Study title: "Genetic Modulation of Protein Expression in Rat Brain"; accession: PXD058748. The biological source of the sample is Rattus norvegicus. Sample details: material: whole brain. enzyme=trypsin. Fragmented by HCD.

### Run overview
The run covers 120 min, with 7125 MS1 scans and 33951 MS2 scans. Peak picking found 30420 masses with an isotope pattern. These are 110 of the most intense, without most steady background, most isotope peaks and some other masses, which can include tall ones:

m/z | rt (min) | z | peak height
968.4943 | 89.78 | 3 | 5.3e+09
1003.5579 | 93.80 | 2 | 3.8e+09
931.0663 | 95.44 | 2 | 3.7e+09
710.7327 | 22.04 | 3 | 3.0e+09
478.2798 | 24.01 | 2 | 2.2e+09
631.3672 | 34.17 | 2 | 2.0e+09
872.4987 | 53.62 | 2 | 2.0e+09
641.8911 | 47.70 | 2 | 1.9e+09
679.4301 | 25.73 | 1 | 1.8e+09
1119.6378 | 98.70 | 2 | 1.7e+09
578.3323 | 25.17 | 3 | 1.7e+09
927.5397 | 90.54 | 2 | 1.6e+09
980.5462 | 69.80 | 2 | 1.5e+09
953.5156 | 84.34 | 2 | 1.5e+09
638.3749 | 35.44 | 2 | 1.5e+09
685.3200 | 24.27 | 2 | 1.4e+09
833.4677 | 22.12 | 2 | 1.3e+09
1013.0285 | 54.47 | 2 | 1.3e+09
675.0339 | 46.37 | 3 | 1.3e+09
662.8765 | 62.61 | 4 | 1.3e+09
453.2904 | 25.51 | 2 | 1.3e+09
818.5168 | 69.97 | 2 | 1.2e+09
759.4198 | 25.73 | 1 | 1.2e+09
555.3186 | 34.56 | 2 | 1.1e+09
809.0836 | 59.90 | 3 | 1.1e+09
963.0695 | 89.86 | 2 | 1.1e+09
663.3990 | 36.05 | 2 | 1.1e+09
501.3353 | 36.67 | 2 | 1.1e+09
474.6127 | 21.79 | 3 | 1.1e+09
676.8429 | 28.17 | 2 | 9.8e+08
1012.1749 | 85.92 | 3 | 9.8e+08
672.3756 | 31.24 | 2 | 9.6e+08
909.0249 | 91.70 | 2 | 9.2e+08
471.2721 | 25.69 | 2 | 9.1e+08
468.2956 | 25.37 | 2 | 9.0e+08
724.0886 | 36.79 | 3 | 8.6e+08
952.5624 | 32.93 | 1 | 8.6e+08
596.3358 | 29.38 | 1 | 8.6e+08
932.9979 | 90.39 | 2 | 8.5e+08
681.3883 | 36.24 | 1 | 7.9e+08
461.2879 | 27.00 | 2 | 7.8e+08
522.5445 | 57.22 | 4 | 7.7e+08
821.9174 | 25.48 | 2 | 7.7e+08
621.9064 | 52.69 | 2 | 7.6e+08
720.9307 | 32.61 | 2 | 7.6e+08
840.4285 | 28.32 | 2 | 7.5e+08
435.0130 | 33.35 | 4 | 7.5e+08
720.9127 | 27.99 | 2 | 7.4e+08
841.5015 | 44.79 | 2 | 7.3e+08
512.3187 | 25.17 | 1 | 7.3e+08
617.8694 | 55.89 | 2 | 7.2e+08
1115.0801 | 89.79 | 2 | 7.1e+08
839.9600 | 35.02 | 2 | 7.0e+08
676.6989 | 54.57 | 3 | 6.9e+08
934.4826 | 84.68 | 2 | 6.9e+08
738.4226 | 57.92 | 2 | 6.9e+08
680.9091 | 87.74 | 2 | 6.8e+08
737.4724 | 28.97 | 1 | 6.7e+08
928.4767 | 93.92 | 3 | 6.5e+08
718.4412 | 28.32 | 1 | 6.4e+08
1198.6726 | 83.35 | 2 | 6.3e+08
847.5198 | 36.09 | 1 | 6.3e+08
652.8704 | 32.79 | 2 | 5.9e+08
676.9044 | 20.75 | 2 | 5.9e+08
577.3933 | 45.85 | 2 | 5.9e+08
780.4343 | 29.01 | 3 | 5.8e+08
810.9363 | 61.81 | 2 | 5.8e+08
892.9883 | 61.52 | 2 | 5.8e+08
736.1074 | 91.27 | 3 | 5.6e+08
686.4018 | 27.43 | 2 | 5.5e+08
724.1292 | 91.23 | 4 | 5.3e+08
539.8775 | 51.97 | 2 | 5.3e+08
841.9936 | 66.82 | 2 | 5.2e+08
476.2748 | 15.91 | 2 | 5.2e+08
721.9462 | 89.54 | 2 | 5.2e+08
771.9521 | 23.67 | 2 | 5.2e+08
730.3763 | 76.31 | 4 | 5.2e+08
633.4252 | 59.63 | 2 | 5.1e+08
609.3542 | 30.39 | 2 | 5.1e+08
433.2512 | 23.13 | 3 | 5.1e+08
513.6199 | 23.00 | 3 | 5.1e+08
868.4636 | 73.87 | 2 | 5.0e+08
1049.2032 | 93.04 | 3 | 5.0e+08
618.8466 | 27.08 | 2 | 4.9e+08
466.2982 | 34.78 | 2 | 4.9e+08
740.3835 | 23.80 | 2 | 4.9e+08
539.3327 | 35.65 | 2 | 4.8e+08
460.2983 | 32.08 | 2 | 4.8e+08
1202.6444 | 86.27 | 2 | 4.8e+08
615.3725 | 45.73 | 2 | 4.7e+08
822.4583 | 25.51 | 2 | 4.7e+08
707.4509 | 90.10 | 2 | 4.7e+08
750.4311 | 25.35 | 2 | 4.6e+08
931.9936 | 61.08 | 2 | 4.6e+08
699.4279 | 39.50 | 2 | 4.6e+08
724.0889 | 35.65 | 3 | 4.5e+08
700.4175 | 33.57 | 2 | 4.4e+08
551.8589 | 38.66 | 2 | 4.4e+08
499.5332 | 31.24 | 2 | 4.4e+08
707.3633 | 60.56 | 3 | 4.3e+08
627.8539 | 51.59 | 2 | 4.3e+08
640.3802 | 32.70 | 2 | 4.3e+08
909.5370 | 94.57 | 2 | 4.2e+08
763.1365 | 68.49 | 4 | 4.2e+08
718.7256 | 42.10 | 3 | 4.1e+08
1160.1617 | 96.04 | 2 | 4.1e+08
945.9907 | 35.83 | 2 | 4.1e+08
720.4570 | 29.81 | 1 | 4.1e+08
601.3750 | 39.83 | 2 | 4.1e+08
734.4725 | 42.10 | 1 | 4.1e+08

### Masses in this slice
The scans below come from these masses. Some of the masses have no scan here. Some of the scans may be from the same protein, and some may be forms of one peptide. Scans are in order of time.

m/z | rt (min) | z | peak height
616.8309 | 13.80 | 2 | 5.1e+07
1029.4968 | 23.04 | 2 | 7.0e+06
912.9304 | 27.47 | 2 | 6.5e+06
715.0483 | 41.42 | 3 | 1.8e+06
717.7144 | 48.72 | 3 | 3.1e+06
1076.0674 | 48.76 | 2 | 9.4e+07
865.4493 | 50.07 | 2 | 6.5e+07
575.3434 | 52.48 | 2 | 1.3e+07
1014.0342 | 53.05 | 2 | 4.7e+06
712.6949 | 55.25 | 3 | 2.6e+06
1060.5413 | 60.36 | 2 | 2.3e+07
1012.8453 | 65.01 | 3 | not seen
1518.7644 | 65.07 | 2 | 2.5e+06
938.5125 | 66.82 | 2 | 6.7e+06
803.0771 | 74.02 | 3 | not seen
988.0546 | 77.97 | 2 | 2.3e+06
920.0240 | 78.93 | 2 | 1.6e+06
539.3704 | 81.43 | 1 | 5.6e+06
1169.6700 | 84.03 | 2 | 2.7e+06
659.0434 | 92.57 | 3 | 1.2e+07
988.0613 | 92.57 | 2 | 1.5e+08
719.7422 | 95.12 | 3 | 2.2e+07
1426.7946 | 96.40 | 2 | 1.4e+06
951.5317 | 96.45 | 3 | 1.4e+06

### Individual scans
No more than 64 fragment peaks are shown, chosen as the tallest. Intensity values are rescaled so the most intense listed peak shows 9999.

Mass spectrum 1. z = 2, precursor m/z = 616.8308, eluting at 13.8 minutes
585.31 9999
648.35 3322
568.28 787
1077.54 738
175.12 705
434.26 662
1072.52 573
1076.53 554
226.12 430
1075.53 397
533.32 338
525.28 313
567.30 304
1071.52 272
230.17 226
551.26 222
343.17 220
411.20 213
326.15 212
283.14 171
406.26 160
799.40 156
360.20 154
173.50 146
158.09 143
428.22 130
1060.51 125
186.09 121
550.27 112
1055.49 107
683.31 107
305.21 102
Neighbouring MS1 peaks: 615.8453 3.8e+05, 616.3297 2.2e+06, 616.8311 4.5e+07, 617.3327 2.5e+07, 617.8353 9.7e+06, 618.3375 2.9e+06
Proposed sequence: [TMTpro]-EVDPQGQR
Confidence: 98%
Identified fragments:
y1-NH3+: 158.09
y1+: 175.12
int(QG): 186.09
int(PQ): 226.12
int(PQG): 283.14
cleaved tag: 305.21
y3-NH3+: 343.17
y3+: 360.20
a1+: 406.26
int(PQGQ): 411.20
b1+: 434.26
b2+: 533.32
y5-NH3+: 568.28
y5+: 585.31
b3+: 648.35
y6-NH3+: 683.31
y7+: 799.40

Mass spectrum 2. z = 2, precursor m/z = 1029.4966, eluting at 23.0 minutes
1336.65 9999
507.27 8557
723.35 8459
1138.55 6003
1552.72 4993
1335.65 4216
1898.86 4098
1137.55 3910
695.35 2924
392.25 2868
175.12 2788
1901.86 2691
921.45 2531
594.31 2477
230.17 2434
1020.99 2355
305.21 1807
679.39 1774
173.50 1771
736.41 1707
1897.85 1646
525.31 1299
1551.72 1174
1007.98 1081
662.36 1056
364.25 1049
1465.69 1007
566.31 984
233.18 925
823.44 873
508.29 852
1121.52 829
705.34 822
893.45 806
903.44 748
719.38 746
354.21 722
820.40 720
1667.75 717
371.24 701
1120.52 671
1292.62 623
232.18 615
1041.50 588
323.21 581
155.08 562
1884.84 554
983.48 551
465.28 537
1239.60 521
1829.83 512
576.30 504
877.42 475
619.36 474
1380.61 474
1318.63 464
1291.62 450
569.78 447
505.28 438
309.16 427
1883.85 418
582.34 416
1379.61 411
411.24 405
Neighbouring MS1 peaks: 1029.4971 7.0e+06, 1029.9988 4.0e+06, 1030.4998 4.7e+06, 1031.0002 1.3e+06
Proposed sequence: [TMTpro]-SDSEPTPGC[Carbamidomethyl]SGPGPGPVR
Confidence: 99%
Identified fragments:
int(PG): 155.08
y1+: 175.12
cleaved tag: 305.21
int(GPGP): 309.16
y3-NH3+: 354.21
a1+: 364.25
y3+: 371.24
b1+: 392.25
y4-NH3+: 411.24
int(PGPGPV): 505.28
b2+: 507.27
y5-NH3+: 508.29
y5+: 525.31
a3+: 566.31
b3-H2O+: 576.30
y6+: 582.34
b3+: 594.31
y7-NH3+: 662.36
y7+: 679.39
a4+: 695.35
b4-H2O+: 705.34
y8-NH3+: 719.38
b4+: 723.35
y8+: 736.41
b5+: 820.40
y9+: 823.44
a6+: 893.45
b6-H2O+: 903.44
b6+: 921.45
y10+: 983.48
precursor-NH3++: 1020.99
y12-NH3+: 1120.52
y12-NH3+ isotope: 1121.52
y12+: 1137.55
y14-NH3+: 1318.63
y14+: 1335.65
b11+: 1379.61
b11+ isotope: 1380.61
y16+: 1551.72

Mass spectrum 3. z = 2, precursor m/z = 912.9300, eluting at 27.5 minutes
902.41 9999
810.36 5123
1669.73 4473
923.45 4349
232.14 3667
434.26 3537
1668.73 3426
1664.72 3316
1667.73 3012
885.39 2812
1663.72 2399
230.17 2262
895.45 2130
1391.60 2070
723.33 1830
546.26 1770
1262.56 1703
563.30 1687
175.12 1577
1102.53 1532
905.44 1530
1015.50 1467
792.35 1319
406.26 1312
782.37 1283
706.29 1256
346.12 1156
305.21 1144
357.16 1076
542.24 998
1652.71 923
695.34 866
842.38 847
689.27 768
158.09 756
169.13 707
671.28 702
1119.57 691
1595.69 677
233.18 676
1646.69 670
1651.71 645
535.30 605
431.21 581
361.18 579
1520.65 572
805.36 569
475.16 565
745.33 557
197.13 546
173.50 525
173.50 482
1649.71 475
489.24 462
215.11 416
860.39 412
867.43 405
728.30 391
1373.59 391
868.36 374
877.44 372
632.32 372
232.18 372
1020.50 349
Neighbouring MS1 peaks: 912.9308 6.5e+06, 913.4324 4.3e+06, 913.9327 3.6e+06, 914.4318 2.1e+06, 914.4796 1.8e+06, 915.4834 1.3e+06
Proposed sequence: [TMTpro]-EEC[Carbamidomethyl]SIPVC[Carbamidomethyl]GQEGR
Confidence: 99%
Identified fragments:
y1-NH3+: 158.09
int(PV-CO): 169.13
y1+: 175.12
int(PV): 197.13
y2-NH3+: 215.11
y2+: 232.14
cleaved tag: 305.21
int(C[Carbamidomethyl]GQ): 346.12
int(PVC[Carbamidomethyl]): 357.16
y3+: 361.18
a1+: 406.26
b1+: 434.26
int(C[Carbamidomethyl]GQE): 475.16
y4+: 489.24
a2+: 535.30
int(PVC[Carbamidomethyl]GQ): 542.24
y5+: 546.26
b2+: 563.30
int(PVC[Carbamidomethyl]GQE): 671.28
y6-NH3+: 689.27
a3+: 695.34
y6+: 706.29
b3+: 723.33
a4+: 782.37
b4-H2O+: 792.35
y7+: 805.36
b4+: 810.36
y8-NH3+: 885.39
a5+: 895.45
y8+: 902.41
b5-H2O+: 905.44
b5+: 923.45
y9+: 1015.50
b6+: 1020.50
y10+: 1102.53
b7+: 1119.57
y11+: 1262.56
y12-H2O+: 1373.59
y12+: 1391.60

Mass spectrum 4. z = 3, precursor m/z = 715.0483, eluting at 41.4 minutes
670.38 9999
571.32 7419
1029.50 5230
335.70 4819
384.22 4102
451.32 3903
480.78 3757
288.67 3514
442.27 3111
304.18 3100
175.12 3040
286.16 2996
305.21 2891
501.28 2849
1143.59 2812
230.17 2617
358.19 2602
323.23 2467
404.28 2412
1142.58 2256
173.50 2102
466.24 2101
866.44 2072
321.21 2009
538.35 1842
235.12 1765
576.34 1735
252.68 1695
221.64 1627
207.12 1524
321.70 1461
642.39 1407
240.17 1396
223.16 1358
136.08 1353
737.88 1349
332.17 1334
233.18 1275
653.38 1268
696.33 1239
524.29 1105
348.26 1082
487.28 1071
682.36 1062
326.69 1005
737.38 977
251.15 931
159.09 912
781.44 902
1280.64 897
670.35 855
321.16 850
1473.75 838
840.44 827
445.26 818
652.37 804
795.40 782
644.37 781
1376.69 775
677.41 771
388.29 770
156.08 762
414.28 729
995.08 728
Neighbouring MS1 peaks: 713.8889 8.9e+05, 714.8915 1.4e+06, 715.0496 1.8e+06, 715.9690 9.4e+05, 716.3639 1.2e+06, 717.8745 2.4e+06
Proposed sequence: [TMTpro]-HEVPPHIYAVTEGAYR
Confidence: 99%
Identified fragments:
immonium Y: 136.08
y1+: 175.12
int(PH-CO): 207.12
b1++: 221.64
int(HI-CO): 223.16
int(PH): 235.12
int(HI): 251.15
b2++: 286.16
cleaved tag: 305.21
y2-NH3+: 321.16
b3-H2O++: 326.69
int(PPH): 332.17
b3++: 335.70
b4++: 384.22
a1+: 414.28
b1+: 442.27
int(PPHI): 445.26
y4+: 466.24
b6++: 501.28
b2+: 571.32
a3+: 642.39
b3-H2O+: 652.37
b3+: 670.38
y6+: 696.33
y13++: 737.38
y13++ isotope: 737.88
y7+: 795.40
y8+: 866.44
y9+: 1029.50
y10+: 1142.58
y10+ isotope: 1143.59
y12+: 1376.69
y13+: 1473.75

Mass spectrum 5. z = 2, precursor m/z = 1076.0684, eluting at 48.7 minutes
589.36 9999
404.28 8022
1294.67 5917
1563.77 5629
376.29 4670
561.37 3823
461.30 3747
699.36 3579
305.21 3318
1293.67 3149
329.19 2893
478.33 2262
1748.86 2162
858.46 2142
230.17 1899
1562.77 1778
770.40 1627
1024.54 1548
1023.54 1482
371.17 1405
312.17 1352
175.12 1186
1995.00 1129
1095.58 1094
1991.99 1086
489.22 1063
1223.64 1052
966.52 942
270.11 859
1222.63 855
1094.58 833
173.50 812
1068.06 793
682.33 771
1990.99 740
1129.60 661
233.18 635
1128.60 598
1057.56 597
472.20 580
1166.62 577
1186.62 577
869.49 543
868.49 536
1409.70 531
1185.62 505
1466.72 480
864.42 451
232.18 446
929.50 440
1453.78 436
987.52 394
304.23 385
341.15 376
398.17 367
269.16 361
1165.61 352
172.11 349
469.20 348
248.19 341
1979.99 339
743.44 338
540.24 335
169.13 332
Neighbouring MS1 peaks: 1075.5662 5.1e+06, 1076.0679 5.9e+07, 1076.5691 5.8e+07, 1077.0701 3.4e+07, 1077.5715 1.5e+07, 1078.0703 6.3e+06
Proposed sequence: [TMTpro]-VGQPGDAGAAGPVAPLC[Carbamidomethyl]PGR
Confidence: 99%
Identified fragments:
y1+: 175.12
int(PGD): 270.11
cleaved tag: 305.21
y3-NH3+: 312.17
y3+: 329.19
int(PGDA): 341.15
int(PLC[Carbamidomethyl]): 371.17
a1+: 376.29
int(QPGD): 398.17
b1+: 404.28
b2+: 461.30
int(PGDAGA): 469.20
y4-NH3+: 472.20
y4+: 489.22
a3+: 561.37
b3+: 589.36
y6-NH3+: 682.33
y6+: 699.36
b5+: 743.44
y7+: 770.40
b6+: 858.46
b7+: 929.50
y9+: 966.52
y10+: 1023.54
y10+ isotope: 1024.54
b9+: 1057.56
y11+: 1094.58
y11+ isotope: 1095.58
b10+: 1128.60
b10+ isotope: 1129.60
y12+: 1165.61
b11+: 1185.62
b11+ isotope: 1186.62
y13+: 1222.63
y13+ isotope: 1223.64
y14+: 1293.67
y17+: 1562.77

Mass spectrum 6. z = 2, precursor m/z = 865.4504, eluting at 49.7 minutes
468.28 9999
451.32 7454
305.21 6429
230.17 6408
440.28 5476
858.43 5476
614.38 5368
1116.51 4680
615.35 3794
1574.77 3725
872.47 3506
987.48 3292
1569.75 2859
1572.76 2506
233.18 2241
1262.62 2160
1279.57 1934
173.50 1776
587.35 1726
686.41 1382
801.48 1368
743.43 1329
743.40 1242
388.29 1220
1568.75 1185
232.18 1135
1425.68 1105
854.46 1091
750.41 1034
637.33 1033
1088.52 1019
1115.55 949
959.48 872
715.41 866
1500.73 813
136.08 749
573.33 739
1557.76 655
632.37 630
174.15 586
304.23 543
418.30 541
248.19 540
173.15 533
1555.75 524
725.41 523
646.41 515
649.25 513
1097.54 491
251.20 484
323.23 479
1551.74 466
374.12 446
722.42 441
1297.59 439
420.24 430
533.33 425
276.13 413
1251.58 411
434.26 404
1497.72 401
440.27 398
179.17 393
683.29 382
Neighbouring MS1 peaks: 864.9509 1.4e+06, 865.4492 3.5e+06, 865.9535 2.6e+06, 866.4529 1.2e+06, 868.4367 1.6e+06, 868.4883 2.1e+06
Proposed sequence: [TMTpro]-YFQDEEYK[TMTpro]
Confidence: 99%
Identified fragments:
immonium Y: 136.08
int(FQ): 276.13
cleaved tag: 305.21
int(DEE): 374.12
a1+: 440.28
y1+: 451.32
b1+: 468.28
a2+: 587.35
y2+: 614.38
b2+: 615.35
a3+: 715.41
y3-H2O+: 725.41
b3+: 743.40
y3+: 743.43
y4-H2O+: 854.46
b4+: 858.43
y4+: 872.47
a5+: 959.48
b5+: 987.48
a6+: 1088.52
y6-H2O+: 1097.54
y6+: 1115.55
b6+: 1116.51
a7+: 1251.58
y7+: 1262.62
b7+: 1279.57

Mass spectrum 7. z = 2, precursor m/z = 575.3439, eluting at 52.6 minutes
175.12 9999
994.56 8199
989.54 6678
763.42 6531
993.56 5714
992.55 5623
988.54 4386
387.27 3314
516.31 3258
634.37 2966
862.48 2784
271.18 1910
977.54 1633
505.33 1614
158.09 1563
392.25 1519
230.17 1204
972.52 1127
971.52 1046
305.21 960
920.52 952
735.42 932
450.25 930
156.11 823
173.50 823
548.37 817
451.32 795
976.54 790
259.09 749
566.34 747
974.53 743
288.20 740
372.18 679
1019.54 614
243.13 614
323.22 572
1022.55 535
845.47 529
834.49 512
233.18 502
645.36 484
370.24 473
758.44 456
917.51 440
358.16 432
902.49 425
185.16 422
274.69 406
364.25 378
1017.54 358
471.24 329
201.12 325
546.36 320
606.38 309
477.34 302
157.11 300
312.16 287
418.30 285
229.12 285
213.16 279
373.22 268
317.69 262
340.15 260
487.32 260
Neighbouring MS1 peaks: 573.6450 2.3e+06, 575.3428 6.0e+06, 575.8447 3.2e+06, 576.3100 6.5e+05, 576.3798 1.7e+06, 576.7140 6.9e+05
Proposed sequence: [TMTpro]-SIEEVLR
Confidence: 45%
Other possibilities: [TMTpro]-SLEEVLR (45%)
Identified fragments for the leading candidate:
y1-H2O+: 157.11
y1-NH3+: 158.09
y1+: 175.12
int(VL-CO): 185.16
int(EV-CO): 201.12
int(VL): 213.16
int(EV): 229.12
int(IE): 243.13
int(EE): 259.09
y2-NH3+: 271.18
y2+: 288.20
cleaved tag: 305.21
int(EEV-H2O): 340.15
int(EEV): 358.16
a1+: 364.25
y3-NH3+: 370.24
int(IEE): 372.18
y3+: 387.27
b1+: 392.25
int(IEEV): 471.24
a2+: 477.34
b2-H2O+: 487.32
b2+: 505.33
y4+: 516.31
precursor-H2O++: 566.34
a3+: 606.38
b3+: 634.37
y5+: 645.36
a4+: 735.42
y6+: 758.44
b4+: 763.42
a5+: 834.49
b5+: 862.48

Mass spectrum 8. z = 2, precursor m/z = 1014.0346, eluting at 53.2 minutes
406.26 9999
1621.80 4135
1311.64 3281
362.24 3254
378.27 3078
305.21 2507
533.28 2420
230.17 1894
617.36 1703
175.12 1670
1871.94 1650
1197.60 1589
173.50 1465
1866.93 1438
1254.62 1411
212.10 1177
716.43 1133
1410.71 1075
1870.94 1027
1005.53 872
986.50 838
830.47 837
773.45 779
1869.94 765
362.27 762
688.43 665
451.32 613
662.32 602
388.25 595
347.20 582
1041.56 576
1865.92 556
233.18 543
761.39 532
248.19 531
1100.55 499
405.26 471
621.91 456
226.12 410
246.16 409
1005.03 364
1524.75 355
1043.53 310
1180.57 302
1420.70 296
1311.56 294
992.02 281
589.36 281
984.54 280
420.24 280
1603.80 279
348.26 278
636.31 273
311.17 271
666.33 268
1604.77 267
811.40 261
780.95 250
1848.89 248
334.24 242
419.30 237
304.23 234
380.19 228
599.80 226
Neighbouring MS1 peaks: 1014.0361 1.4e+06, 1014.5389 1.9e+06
Proposed sequence: [TMTpro]-TPNVGGPGGPQVEWTAR
Confidence: 99%
Identified fragments:
y1+: 175.12
int(PN): 212.10
int(PQ): 226.12
y2+: 246.16
cleaved tag: 305.21
int(PNV): 311.17
y3+: 347.20
a1+: 378.27
b1+: 406.26
y4+: 533.28
a3+: 589.36
b3+: 617.36
y5+: 662.32
a4+: 688.43
b4+: 716.43
y6+: 761.39
b5+: 773.45
y16++: 811.40
b6+: 830.47
b8+: 984.54
y8+: 986.50
precursor-H2O++: 1005.03
precursor-NH3++: 1005.53
b9+: 1041.56
y9+: 1043.53
y10+: 1100.55
y11-NH3+: 1180.57
y11+: 1197.60
y12+: 1254.62
y13+: 1311.64
y14+: 1410.71
y15+: 1524.75
y16-H2O+: 1603.80
y16-NH3+: 1604.77
y16+: 1621.80

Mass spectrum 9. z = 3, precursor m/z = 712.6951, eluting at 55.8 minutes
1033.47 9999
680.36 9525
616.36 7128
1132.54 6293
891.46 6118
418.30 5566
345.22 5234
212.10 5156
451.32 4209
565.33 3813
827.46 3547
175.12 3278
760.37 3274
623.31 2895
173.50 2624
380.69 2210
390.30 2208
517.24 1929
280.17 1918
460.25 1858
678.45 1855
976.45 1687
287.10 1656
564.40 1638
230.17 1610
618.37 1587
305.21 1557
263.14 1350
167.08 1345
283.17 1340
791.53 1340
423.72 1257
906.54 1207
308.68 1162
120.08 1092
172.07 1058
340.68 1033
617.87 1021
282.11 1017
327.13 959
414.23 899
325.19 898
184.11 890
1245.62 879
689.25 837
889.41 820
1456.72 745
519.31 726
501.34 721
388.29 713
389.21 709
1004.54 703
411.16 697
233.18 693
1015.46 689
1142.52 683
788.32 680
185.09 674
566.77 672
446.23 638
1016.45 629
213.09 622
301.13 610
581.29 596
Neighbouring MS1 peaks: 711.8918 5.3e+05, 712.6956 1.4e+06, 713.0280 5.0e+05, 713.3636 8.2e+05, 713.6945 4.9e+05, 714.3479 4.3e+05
Proposed sequence: [TMTpro]-IM[Oxidation]DPNIVGSEHYDVAR
Confidence: 99%
Identified fragments:
y1+: 175.12
int(PN-CO): 184.11
int(DP-CO): 185.09
int(PN): 212.10
int(DP): 213.09
int(HY): 301.13
cleaved tag: 305.21
int(PNI): 325.19
int(DPN): 327.13
y3+: 345.22
y6++: 380.69
a1+: 390.30
int(GSEH): 411.16
b1+: 418.30
y4+: 460.25
b2-CH4SO+: 501.34
y9++: 517.24
b2+: 565.33
y10++: 566.77
b3-CH4SO+: 616.36
y5+: 623.31
b3+: 680.36
y6+: 760.37
b5-CH4SO+: 827.46
y7+: 889.41
b5+: 891.46
y8+: 976.45
b6+: 1004.54
y9-H2O+: 1015.46
y9-NH3+: 1016.45
y9+: 1033.47
y10+: 1132.54
y11+: 1245.62
y13+: 1456.72

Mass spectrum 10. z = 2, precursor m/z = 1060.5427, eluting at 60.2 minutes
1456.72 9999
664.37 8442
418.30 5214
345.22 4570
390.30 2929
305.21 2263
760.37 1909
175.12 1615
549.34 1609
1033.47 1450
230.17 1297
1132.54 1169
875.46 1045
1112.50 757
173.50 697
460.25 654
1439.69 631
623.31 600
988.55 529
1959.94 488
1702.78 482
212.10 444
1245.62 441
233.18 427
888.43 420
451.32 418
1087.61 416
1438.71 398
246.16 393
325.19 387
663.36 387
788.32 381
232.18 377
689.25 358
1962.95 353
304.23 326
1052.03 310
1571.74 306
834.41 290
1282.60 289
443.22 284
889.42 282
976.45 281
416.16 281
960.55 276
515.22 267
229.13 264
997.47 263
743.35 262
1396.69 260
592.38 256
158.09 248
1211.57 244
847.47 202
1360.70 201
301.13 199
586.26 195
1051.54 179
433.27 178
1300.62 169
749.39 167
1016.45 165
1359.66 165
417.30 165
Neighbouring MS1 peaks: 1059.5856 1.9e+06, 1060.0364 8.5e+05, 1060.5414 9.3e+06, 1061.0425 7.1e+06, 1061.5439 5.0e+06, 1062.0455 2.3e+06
Compared with scan 9, the neutral mass is about 15.99 Da lighter. Recurring here: scan 9's y5+, y6+, y7+, y8+, y9+, y10+, y11+ and y13+. Moved by the same mass: that scan's b2+ to 549.34, b3+ to 664.37, b5+ to 875.46, b6+ to 988.55.
Proposed sequence: [TMTpro]-IMDPNIVGSEHYDVAR
Confidence: 99%
Identified fragments:
y1-NH3+: 158.09
y1+: 175.12
int(PN): 212.10
y2-NH3+: 229.13
y2+: 246.16
int(HY): 301.13
cleaved tag: 305.21
int(PNI): 325.19
y3+: 345.22
a1+: 390.30
int(HYD): 416.16
b1+: 418.30
y4-NH3+: 443.22
y4+: 460.25
int(HYDV): 515.22
b2+: 549.34
y5+: 623.31
b3+: 664.37
y6-NH3+: 743.35
b11++: 749.39
y6+: 760.37
a5+: 847.47
b5+: 875.46
b13++: 888.43
y7+: 889.42
a6+: 960.55
y8+: 976.45
b6+: 988.55
y9-NH3+: 1016.45
y9+: 1033.47
precursor-H2O++: 1051.54
precursor-NH3++: 1052.03
b7+: 1087.61
y10+: 1132.54
y11+: 1245.62
y12+: 1359.66
b10+: 1360.70
y13-H2O+: 1438.71
y13-NH3+: 1439.69
y13+: 1456.72
y14+: 1571.74
y15+: 1702.78

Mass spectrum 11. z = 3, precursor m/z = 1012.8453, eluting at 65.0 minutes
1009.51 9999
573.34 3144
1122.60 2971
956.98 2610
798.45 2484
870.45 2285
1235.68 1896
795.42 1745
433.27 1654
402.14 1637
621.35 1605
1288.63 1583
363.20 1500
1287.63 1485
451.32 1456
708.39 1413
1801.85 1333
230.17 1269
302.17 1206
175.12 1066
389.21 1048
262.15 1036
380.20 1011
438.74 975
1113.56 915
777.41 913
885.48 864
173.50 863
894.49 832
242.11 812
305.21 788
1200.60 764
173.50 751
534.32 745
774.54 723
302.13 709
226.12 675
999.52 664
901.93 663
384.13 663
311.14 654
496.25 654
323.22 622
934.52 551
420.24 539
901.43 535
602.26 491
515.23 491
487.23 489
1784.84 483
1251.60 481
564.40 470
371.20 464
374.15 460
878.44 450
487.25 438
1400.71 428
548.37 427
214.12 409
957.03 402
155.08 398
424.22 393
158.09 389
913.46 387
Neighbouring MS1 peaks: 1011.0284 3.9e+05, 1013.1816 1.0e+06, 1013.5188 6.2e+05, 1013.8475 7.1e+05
Proposed sequence: [TMTpro]-QTSSSVDIIPGSC[Carbamidomethyl]ISSNNSPQPLTSR
Confidence: 99%
Identified fragments:
int(PG): 155.08
y1-NH3+: 158.09
y1+: 175.12
int(PQ): 226.12
int(PGS): 242.11
y2+: 262.15
int(SVD): 302.13
cleaved tag: 305.21
y3+: 363.20
int(PGSC[Carbamidomethyl]): 402.14
b1+: 433.27
int(PGSC[Carbamidomethyl]I): 515.23
b2+: 534.32
y5+: 573.34
int(PGSC[Carbamidomethyl]IS): 602.26
b3+: 621.35
b4+: 708.39
b5-H2O+: 777.41
b5+: 795.42
y7+: 798.45
y8+: 885.48
b6+: 894.49
y17++: 901.43
y17++ isotope: 901.93
y9+: 999.52
b7+: 1009.51
y10+: 1113.56
b8+: 1122.60
y11+: 1200.60
b9+: 1235.68
y12+: 1287.63
y12+ isotope: 1288.63
y13+: 1400.71
y17-NH3+: 1784.84
y17+: 1801.85

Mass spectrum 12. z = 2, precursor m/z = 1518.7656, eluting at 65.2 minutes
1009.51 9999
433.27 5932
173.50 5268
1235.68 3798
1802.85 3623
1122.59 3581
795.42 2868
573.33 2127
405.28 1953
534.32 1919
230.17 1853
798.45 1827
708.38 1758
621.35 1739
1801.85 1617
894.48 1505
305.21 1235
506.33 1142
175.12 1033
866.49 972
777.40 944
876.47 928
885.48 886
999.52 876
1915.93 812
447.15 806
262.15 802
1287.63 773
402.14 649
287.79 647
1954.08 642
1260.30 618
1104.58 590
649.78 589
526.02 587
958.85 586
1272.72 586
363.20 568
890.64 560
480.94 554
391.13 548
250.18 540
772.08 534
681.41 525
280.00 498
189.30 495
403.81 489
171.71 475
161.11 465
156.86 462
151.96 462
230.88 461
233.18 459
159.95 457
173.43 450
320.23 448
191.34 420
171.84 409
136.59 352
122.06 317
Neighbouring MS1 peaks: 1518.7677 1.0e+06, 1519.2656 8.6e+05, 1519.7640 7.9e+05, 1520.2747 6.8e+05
Same neutral mass as scan 11, at another charge and at about the same time. Shared peaks include that scan's y2+, y3+, y5+, y7+, y8+, y9+, y12+ and y17+.
Proposed sequence: [TMTpro]-QTSSSVDIIPGSC[Carbamidomethyl]ISSNNSPQPLTSR
Confidence: 99%
Identified fragments:
y1+: 175.12
y2+: 262.15
cleaved tag: 305.21
y3+: 363.20
int(PGSC[Carbamidomethyl]): 402.14
a1+: 405.28
b1+: 433.27
a2+: 506.33
b2+: 534.32
y5+: 573.33
b3+: 621.35
b4+: 708.38
b5-H2O+: 777.40
b5+: 795.42
y7+: 798.45
a6+: 866.49
b6-H2O+: 876.47
y8+: 885.48
b6+: 894.48
y9+: 999.52
b7+: 1009.51
b8-H2O+: 1104.58
b8+: 1122.59
b9+: 1235.68
y12+: 1287.63
y17+: 1801.85

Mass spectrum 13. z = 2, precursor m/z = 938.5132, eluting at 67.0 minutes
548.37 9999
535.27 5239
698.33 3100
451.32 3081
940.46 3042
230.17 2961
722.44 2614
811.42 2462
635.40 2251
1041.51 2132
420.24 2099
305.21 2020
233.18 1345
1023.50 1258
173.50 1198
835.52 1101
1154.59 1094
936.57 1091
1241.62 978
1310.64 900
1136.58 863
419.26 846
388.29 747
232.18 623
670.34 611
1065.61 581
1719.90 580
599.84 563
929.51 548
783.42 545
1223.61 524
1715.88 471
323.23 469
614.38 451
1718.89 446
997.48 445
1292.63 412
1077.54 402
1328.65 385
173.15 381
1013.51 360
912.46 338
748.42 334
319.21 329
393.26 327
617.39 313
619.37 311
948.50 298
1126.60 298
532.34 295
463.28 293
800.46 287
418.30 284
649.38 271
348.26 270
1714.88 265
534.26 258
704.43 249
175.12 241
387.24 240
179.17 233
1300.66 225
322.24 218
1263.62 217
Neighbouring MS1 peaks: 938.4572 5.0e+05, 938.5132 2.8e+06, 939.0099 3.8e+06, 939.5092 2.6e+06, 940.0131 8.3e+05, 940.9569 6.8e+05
Proposed sequence: [TMTpro]-DDYLETLSSPK[TMTpro]
Confidence: 99%
Identified fragments:
cleaved tag: 305.21
b1+: 420.24
y1+: 451.32
b2+: 535.27
y2+: 548.37
y3-H2O+: 617.39
y3+: 635.40
a3+: 670.34
b3+: 698.33
y4-H2O+: 704.43
y4+: 722.44
a4+: 783.42
b4+: 811.42
y5+: 835.52
a5+: 912.46
precursor-H2O++: 929.51
y6+: 936.57
b5+: 940.46
a6+: 1013.51
b6-H2O+: 1023.50
b6+: 1041.51
y7+: 1065.61
a7+: 1126.60
b7-H2O+: 1136.58
b7+: 1154.59
b8-H2O+: 1223.61
b8+: 1241.62
a9+: 1300.66
b9-H2O+: 1310.64
b9+: 1328.65

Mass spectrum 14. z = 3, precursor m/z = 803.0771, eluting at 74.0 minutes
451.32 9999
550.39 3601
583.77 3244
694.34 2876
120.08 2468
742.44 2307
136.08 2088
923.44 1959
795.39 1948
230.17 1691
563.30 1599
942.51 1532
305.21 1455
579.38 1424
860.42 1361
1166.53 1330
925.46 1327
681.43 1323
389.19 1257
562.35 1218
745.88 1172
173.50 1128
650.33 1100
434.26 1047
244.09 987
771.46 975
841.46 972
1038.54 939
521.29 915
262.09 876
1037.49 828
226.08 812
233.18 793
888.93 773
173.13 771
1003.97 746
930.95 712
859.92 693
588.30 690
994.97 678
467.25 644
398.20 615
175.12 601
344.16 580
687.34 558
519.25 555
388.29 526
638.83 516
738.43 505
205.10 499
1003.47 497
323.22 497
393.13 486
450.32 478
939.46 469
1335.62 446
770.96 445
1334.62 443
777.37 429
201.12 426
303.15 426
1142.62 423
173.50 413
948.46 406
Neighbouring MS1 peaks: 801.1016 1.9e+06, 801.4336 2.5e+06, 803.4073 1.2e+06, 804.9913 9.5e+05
Proposed sequence: [TMTpro]-EEMTQNEVSITC[Carbamidomethyl]MVK[TMTpro]
Confidence: 99%
Identified fragments:
int(SI-CO): 173.13
int(SI): 201.12
int(NE-H2O): 226.08
int(NE): 244.09
int(TC[Carbamidomethyl]): 262.09
cleaved tag: 305.21
int(TQN): 344.16
int(TC[Carbamidomethyl]M): 393.13
b1+: 434.26
y1+: 451.32
y2+: 550.39
b2+: 563.30
y3+: 681.43
b3+: 694.34
b4-H2O+: 777.37
b4+: 795.39
y4+: 841.46
b5+: 923.44
y5+: 942.51
b6+: 1037.49
y7+: 1142.62
b7+: 1166.53
b9-H2O+: 1334.62
b9-H2O+ isotope: 1335.62

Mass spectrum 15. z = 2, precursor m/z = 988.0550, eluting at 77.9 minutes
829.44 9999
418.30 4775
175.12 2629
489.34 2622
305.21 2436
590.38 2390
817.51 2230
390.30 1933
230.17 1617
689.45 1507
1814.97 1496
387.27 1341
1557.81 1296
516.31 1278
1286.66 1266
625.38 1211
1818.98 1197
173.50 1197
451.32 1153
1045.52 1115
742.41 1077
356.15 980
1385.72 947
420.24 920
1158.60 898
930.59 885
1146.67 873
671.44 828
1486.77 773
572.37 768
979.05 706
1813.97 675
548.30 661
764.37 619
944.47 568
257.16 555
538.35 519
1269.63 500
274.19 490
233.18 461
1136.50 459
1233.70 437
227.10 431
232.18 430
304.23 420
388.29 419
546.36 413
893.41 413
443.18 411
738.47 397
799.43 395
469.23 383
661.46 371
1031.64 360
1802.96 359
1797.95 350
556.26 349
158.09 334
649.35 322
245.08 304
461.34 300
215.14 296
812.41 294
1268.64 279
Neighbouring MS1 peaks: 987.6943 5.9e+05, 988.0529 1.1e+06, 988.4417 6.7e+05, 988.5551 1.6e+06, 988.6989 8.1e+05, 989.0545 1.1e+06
Proposed sequence: [TMTpro]-LATVQITDSPEEIVR
Confidence: 99%
Identified fragments:
y1-NH3+: 158.09
y1+: 175.12
int(IT): 215.14
int(PE): 227.10
y2-NH3+: 257.16
y2+: 274.19
cleaved tag: 305.21
int(PEE): 356.15
y3+: 387.27
a1+: 390.30
b1+: 418.30
int(SPEE): 443.18
a2+: 461.34
int(PEEI): 469.23
b2+: 489.34
y4+: 516.31
b3-H2O+: 572.37
b3+: 590.38
a4+: 661.46
b4-H2O+: 671.44
b4+: 689.45
y6+: 742.41
y7-NH3+: 812.41
b5+: 817.51
y7+: 829.44
b6+: 930.59
y8+: 944.47
precursor-H2O++: 979.05
b7+: 1031.64
y9+: 1045.52
b8+: 1146.67
y10+: 1158.60
b9+: 1233.70
y11-H2O+: 1268.64
y11-NH3+: 1269.63
y11+: 1286.66
y12+: 1385.72
y13+: 1486.77
y14+: 1557.81

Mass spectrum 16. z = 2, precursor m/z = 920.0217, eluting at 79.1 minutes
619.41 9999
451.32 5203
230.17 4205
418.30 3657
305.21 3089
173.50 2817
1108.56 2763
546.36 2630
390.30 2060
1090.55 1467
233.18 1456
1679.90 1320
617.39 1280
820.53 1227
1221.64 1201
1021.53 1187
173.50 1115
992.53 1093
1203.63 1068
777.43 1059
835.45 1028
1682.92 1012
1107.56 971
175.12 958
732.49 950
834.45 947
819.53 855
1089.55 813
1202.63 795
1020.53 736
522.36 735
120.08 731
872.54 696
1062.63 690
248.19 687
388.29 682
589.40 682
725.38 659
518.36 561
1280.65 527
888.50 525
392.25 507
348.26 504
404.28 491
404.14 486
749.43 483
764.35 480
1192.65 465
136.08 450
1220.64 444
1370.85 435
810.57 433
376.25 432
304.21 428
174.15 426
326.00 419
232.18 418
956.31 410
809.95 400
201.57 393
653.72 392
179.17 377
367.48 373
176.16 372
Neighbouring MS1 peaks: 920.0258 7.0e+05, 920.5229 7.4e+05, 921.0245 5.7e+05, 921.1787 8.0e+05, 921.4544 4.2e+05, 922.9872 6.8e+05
Proposed sequence: [TMTpro]-LQAC[Carbamidomethyl]GWSLPAK[TMTpro]
Confidence: 99%
Identified fragments:
cleaved tag: 305.21
a1+: 390.30
int(C[Carbamidomethyl]GW): 404.14
b1+: 418.30
y1+: 451.32
a2+: 518.36
y2+: 522.36
b2+: 546.36
a3+: 589.40
b3+: 617.39
y3+: 619.41
y4+: 732.49
a4+: 749.43
b4+: 777.43
y5+: 819.53
b5+: 834.45
a6+: 992.53
b6+: 1020.53
y7+: 1062.63
b7-H2O+: 1089.55
b7+: 1107.56
a8+: 1192.65
b8-H2O+: 1202.63
b8-H2O+ isotope: 1203.63
b8+: 1220.64

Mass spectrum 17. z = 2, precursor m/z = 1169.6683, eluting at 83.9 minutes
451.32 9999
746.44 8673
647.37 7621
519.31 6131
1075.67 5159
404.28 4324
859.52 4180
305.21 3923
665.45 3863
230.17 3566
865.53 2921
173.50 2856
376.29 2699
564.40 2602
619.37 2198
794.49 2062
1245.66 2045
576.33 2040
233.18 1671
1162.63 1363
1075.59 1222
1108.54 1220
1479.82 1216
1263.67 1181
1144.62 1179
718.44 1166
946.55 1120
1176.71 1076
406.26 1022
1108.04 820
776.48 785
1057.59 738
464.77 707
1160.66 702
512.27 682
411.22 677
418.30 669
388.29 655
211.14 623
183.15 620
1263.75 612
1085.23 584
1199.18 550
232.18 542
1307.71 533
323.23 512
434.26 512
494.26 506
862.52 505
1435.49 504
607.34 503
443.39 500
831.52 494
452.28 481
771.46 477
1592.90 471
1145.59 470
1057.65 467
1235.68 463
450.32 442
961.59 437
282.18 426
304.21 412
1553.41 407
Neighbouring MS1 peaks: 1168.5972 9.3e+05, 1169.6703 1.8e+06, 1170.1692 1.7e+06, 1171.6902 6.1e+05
Proposed sequence: [TMTpro]-VDGAVISESTPIAETIK[TMTpro]
Confidence: 99%
Identified fragments:
int(PI-CO): 183.15
int(PI): 211.14
int(PIA): 282.18
cleaved tag: 305.21
a1+: 376.29
b1+: 404.28
int(PIAE): 411.22
y1+: 451.32
int(PIAET): 512.27
b2+: 519.31
y2+: 564.40
b3+: 576.33
a4+: 619.37
b4+: 647.37
y3+: 665.45
a5+: 718.44
b5+: 746.44
y4-H2O+: 776.48
y4+: 794.49
a6+: 831.52
b6+: 859.52
y5+: 865.53
b7+: 946.55
y6-NH3+: 961.59
b8-H2O+: 1057.59
y7-H2O+: 1057.65
b8+: 1075.59
y7+: 1075.67
b9-H2O+: 1144.62
precursor-H2O++: 1160.66
b9+: 1162.63
y8+: 1176.71
a10+: 1235.68
b10-H2O+: 1245.66
b10+: 1263.67
y9+: 1263.75
y11+: 1479.82
y12+: 1592.90

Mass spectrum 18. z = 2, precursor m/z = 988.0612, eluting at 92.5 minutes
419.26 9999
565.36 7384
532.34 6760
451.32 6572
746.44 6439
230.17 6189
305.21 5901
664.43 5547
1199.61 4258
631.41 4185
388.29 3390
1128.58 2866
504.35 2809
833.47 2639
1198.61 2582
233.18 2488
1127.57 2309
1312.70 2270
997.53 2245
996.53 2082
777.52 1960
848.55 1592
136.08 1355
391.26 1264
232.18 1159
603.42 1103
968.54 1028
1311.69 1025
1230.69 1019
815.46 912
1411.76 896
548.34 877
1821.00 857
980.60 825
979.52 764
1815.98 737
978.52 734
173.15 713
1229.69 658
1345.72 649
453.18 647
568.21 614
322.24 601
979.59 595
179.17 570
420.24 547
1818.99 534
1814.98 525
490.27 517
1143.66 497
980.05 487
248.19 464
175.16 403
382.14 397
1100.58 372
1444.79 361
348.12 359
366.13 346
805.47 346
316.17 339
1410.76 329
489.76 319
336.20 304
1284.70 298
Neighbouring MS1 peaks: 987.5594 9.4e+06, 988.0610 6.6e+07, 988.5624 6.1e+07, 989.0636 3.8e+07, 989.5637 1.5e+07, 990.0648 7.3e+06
Proposed sequence: [TMTpro]-NLVDSYMAIVNK[TMTpro]
Confidence: 99%
Identified fragments:
immonium Y: 136.08
cleaved tag: 305.21
int(MAI): 316.17
int(DSY-H2O): 348.12
int(DSY): 366.13
int(SYM): 382.14
a1+: 391.26
b1+: 419.26
y1+: 451.32
int(SYMA): 453.18
a2+: 504.35
b2+: 532.34
y2-NH3+: 548.34
y2+: 565.36
a3+: 603.42
b3+: 631.41
y3+: 664.43
b4+: 746.44
y4+: 777.52
a5+: 805.47
b5-H2O+: 815.46
b5+: 833.47
y5+: 848.55
a6+: 968.54
b6-H2O+: 978.52
b6-H2O+ isotope: 979.52
y6+: 979.59
b6+: 996.53
b6+ isotope: 997.53
b7+: 1127.57
b7+ isotope: 1128.58
b8+: 1198.61
y8+: 1229.69
b9+: 1311.69
b10+: 1410.76

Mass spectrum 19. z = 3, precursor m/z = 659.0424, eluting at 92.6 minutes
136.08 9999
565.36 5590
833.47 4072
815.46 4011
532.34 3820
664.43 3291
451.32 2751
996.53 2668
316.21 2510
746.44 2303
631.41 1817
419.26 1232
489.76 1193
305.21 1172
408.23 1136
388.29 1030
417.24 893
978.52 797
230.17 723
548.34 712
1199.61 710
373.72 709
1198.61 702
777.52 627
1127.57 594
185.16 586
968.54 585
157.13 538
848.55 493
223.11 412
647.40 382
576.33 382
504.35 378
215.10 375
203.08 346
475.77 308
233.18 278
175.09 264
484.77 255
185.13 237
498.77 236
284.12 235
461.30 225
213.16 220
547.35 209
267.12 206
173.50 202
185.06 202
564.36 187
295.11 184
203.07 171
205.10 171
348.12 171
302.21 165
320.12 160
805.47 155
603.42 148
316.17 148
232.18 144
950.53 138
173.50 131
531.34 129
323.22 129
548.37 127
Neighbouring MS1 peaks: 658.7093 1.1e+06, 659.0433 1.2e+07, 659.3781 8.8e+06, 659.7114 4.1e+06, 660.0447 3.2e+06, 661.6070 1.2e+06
Same neutral mass as scan 18, at another charge and at about the same time. Shared peaks include scan 18's b6+, b7+, b8+, y1+, y2+, y3+, y4+ and y5+.
Proposed sequence: [TMTpro]-NLVDSYMAIVNK[TMTpro]
Confidence: 99%
Identified fragments:
immonium Y: 136.08
int(AI-CO): 157.13
int(MA-CO): 175.09
int(DS-H2O): 185.06
int(AI): 185.13
int(LV-CO): 185.16
int(DS): 203.07
int(MA): 203.08
int(LV): 213.16
int(VD): 215.10
int(YM-CO): 267.12
int(YM): 295.11
cleaved tag: 305.21
int(MAI): 316.17
b1+: 419.26
y1+: 451.32
a2+: 504.35
b2+: 532.34
y2-H2O+: 547.35
y2-NH3+: 548.34
y2+: 565.36
a3+: 603.42
b3+: 631.41
y3-NH3+: 647.40
y3+: 664.43
b4+: 746.44
y4+: 777.52
a5+: 805.47
b5-H2O+: 815.46
b5+: 833.47
y5+: 848.55
a6+: 968.54
b6-H2O+: 978.52
b6+: 996.53
b7+: 1127.57
b8+: 1198.61
b8+ isotope: 1199.61

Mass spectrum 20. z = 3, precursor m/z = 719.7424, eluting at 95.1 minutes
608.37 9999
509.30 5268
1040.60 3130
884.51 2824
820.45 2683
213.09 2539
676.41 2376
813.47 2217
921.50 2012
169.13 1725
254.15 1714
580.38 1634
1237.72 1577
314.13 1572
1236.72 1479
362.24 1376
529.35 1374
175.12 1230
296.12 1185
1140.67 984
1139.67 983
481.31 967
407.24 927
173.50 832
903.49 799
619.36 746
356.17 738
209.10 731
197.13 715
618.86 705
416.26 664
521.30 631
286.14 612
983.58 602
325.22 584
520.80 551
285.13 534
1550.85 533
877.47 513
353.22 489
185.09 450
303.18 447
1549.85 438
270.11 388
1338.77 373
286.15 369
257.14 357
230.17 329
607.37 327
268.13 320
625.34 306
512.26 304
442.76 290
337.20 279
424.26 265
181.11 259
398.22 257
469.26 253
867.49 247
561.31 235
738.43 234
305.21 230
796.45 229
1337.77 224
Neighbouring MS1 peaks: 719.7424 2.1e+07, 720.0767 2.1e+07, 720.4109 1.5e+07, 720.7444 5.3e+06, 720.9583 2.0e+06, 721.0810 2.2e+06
Proposed sequence: [TMTpro]-GFVPDTPVGVAHFLLQR
Confidence: 99%
Identified fragments:
int(VP-CO): 169.13
y1+: 175.12
int(AH-CO): 181.11
int(PD-CO): 185.09
int(VP): 197.13
int(AH): 209.10
int(PD): 213.09
int(PVG): 254.15
int(HF-CO): 257.14
int(HF): 285.13
y2-NH3+: 286.15
int(PDT-H2O): 296.12
y2+: 303.18
cleaved tag: 305.21
int(PDT): 314.13
int(PVGV): 353.22
int(AHF): 356.17
b1+: 362.24
int(HFL): 398.22
y6++: 407.24
y3+: 416.26
int(PVGVA): 424.26
y7++: 442.76
int(AHFL): 469.26
a2+: 481.31
b2+: 509.30
y9++: 520.80
y9++ isotope: 521.30
y4+: 529.35
int(PVGVAH): 561.31
a3+: 580.38
b3+: 608.37
y11++: 618.86
y11++ isotope: 619.36
y5+: 676.41
y6-NH3+: 796.45
y6+: 813.47
b5+: 820.45
y7-NH3+: 867.49
y7+: 884.51
b6-H2O+: 903.49
b6+: 921.50
y8+: 983.58
y9+: 1040.60
y10+: 1139.67
y10+ isotope: 1140.67
y11+: 1236.72
y11+ isotope: 1237.72
y12+: 1337.77
y14+: 1549.85
y14+ isotope: 1550.85

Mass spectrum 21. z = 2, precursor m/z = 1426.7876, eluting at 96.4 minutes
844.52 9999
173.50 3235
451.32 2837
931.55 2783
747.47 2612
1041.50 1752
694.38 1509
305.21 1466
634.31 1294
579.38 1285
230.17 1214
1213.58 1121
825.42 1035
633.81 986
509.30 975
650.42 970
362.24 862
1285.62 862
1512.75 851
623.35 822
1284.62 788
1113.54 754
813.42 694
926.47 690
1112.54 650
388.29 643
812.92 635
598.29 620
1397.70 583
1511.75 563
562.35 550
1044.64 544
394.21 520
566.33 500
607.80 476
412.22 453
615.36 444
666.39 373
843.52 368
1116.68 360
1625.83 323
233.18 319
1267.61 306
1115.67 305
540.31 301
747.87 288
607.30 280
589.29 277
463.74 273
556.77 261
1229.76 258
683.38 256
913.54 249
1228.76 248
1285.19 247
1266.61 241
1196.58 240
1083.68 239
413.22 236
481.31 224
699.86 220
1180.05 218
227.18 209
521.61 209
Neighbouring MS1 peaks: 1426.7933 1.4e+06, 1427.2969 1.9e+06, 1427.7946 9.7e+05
Proposed sequence: [TMTpro]-GFGGAMTDATALNILALSPPAQK[TMTpro]
Confidence: 99%
Identified fragments:
int(IL): 227.18
cleaved tag: 305.21
b1+: 362.24
int(PPAQ): 394.21
y1+: 451.32
a2+: 481.31
b2+: 509.30
y2-NH3+: 562.35
b3+: 566.33
y2+: 579.38
b4+: 623.35
y3+: 650.42
a5+: 666.39
b5+: 694.38
y4+: 747.47
b6+: 825.42
y5+: 844.52
y6-H2O+: 913.54
b7+: 926.47
y6+: 931.55
b8+: 1041.50
y7+: 1044.64
b9+: 1112.54
b9+ isotope: 1113.54
y8+: 1115.67
y8+ isotope: 1116.68
b10+: 1213.58
y9+: 1228.76
y9+ isotope: 1229.76
b11-H2O+: 1266.61
b11-H2O+ isotope: 1267.61
b11+: 1284.62
b11+ isotope: 1285.62
b12+: 1397.70
b13+: 1511.75
b13+ isotope: 1512.75

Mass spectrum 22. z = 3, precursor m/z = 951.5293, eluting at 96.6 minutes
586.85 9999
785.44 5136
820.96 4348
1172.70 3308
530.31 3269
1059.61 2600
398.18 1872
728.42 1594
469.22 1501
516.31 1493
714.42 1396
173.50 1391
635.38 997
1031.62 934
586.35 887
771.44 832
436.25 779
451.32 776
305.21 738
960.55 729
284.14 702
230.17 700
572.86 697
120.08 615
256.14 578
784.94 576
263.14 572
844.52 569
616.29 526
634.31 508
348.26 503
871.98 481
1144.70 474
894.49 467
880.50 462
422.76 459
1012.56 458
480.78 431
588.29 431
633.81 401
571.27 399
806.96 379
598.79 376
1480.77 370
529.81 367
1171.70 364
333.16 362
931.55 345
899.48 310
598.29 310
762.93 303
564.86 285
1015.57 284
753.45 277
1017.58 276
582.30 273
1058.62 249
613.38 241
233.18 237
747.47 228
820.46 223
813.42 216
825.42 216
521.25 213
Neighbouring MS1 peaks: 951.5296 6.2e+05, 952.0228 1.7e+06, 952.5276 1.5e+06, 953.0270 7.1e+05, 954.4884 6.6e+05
Same neutral mass as scan 21, in a different charge state and at about the same time. Recurring here: that scan's b6+, y1+, y4+, y5+ and y6+.
Proposed sequence: [TMTpro]-GFGGAMTDATALNILALSPPAQK[TMTpro]
Confidence: 60%
Identified fragments:
immonium F: 120.08
cleaved tag: 305.21
y5++: 422.76
y1+: 451.32
y4+: 747.47
b6+: 825.42
y5+: 844.52
y6+: 931.55

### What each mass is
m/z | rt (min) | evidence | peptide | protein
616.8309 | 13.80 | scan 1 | [TMTpro]-EVDPQGQR | Dnm1
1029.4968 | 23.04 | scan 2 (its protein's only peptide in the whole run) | [TMTpro]-SDSEPTPGC[Carbamidomethyl]SGPGPGPVR | Tsen15 (rests on one peptide)
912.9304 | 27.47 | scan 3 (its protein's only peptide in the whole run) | [TMTpro]-EEC[Carbamidomethyl]SIPVC[Carbamidomethyl]GQEGR | F2 (rests on one peptide)
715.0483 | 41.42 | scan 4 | [TMTpro]-HEVPPHIYAVTEGAYR | Myh14
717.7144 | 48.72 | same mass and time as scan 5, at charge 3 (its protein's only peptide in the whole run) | [TMTpro]-VGQPGDAGAAGPVAPLC[Carbamidomethyl]PGR | Ahsg (rests on one peptide)
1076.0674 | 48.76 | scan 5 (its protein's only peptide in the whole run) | [TMTpro]-VGQPGDAGAAGPVAPLC[Carbamidomethyl]PGR | Ahsg (rests on one peptide)
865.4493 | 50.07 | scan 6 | [TMTpro]-YFQDEEYK[TMTpro] | Sv2b
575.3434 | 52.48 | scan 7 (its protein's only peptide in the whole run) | [TMTpro]-SIEEVLR (I or L uncertain) | Vps33a (rests on one peptide)
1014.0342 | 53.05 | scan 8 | [TMTpro]-TPNVGGPGGPQVEWTAR | Myh14
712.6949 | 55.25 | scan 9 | [TMTpro]-IM[Oxidation]DPNIVGSEHYDVAR | Atp5f1b
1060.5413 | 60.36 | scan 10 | [TMTpro]-IMDPNIVGSEHYDVAR | Atp5f1b
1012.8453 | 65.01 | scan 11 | [TMTpro]-QTSSSVDIIPGSC[Carbamidomethyl]ISSNNSPQPLTSR | Gpr158
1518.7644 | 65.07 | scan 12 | [TMTpro]-QTSSSVDIIPGSC[Carbamidomethyl]ISSNNSPQPLTSR | Gpr158
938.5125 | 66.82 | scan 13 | [TMTpro]-DDYLETLSSPK[TMTpro] | Sgip1
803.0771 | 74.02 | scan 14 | [TMTpro]-EEMTQNEVSITC[Carbamidomethyl]MVK[TMTpro] | a variant or close relative of Igg-2a
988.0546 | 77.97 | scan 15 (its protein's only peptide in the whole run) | [TMTpro]-LATVQITDSPEEIVR | Wars2 (rests on one peptide)
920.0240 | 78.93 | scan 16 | [TMTpro]-LQAC[Carbamidomethyl]GWSLPAK[TMTpro] | Mapk8ip3
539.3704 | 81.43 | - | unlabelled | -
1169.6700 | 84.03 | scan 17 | [TMTpro]-VDGAVISESTPIAETIK[TMTpro] | Tmpo
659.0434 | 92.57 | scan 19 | [TMTpro]-NLVDSYMAIVNK[TMTpro] | Dnm1
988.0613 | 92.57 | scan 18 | [TMTpro]-NLVDSYMAIVNK[TMTpro] | Dnm1
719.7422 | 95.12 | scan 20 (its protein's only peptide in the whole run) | [TMTpro]-GFVPDTPVGVAHFLLQR | Iqsec1 (rests on one peptide)
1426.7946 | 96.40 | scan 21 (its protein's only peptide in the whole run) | [TMTpro]-GFGGAMTDATALNILALSPPAQK[TMTpro] | Gba1 (rests on one peptide)
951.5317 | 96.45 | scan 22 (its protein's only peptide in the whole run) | [TMTpro]-GFGGAMTDATALNILALSPPAQK[TMTpro] (uncertain) | Gba1, if the peptide is right (rests on one peptide)

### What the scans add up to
- Scans 1, 18 and 19: 2 peptides of Dynamin-1 (Dnm1, P21575). These scans cover residues 192-199 and 664-675 of its 864 residues.
- Scans 4 and 8: 2 peptides of Myosin heavy chain 14 (Myh14, A0A8I6A9A3). These scans cover residues 33-49 and 164-179 of its 2041 residues.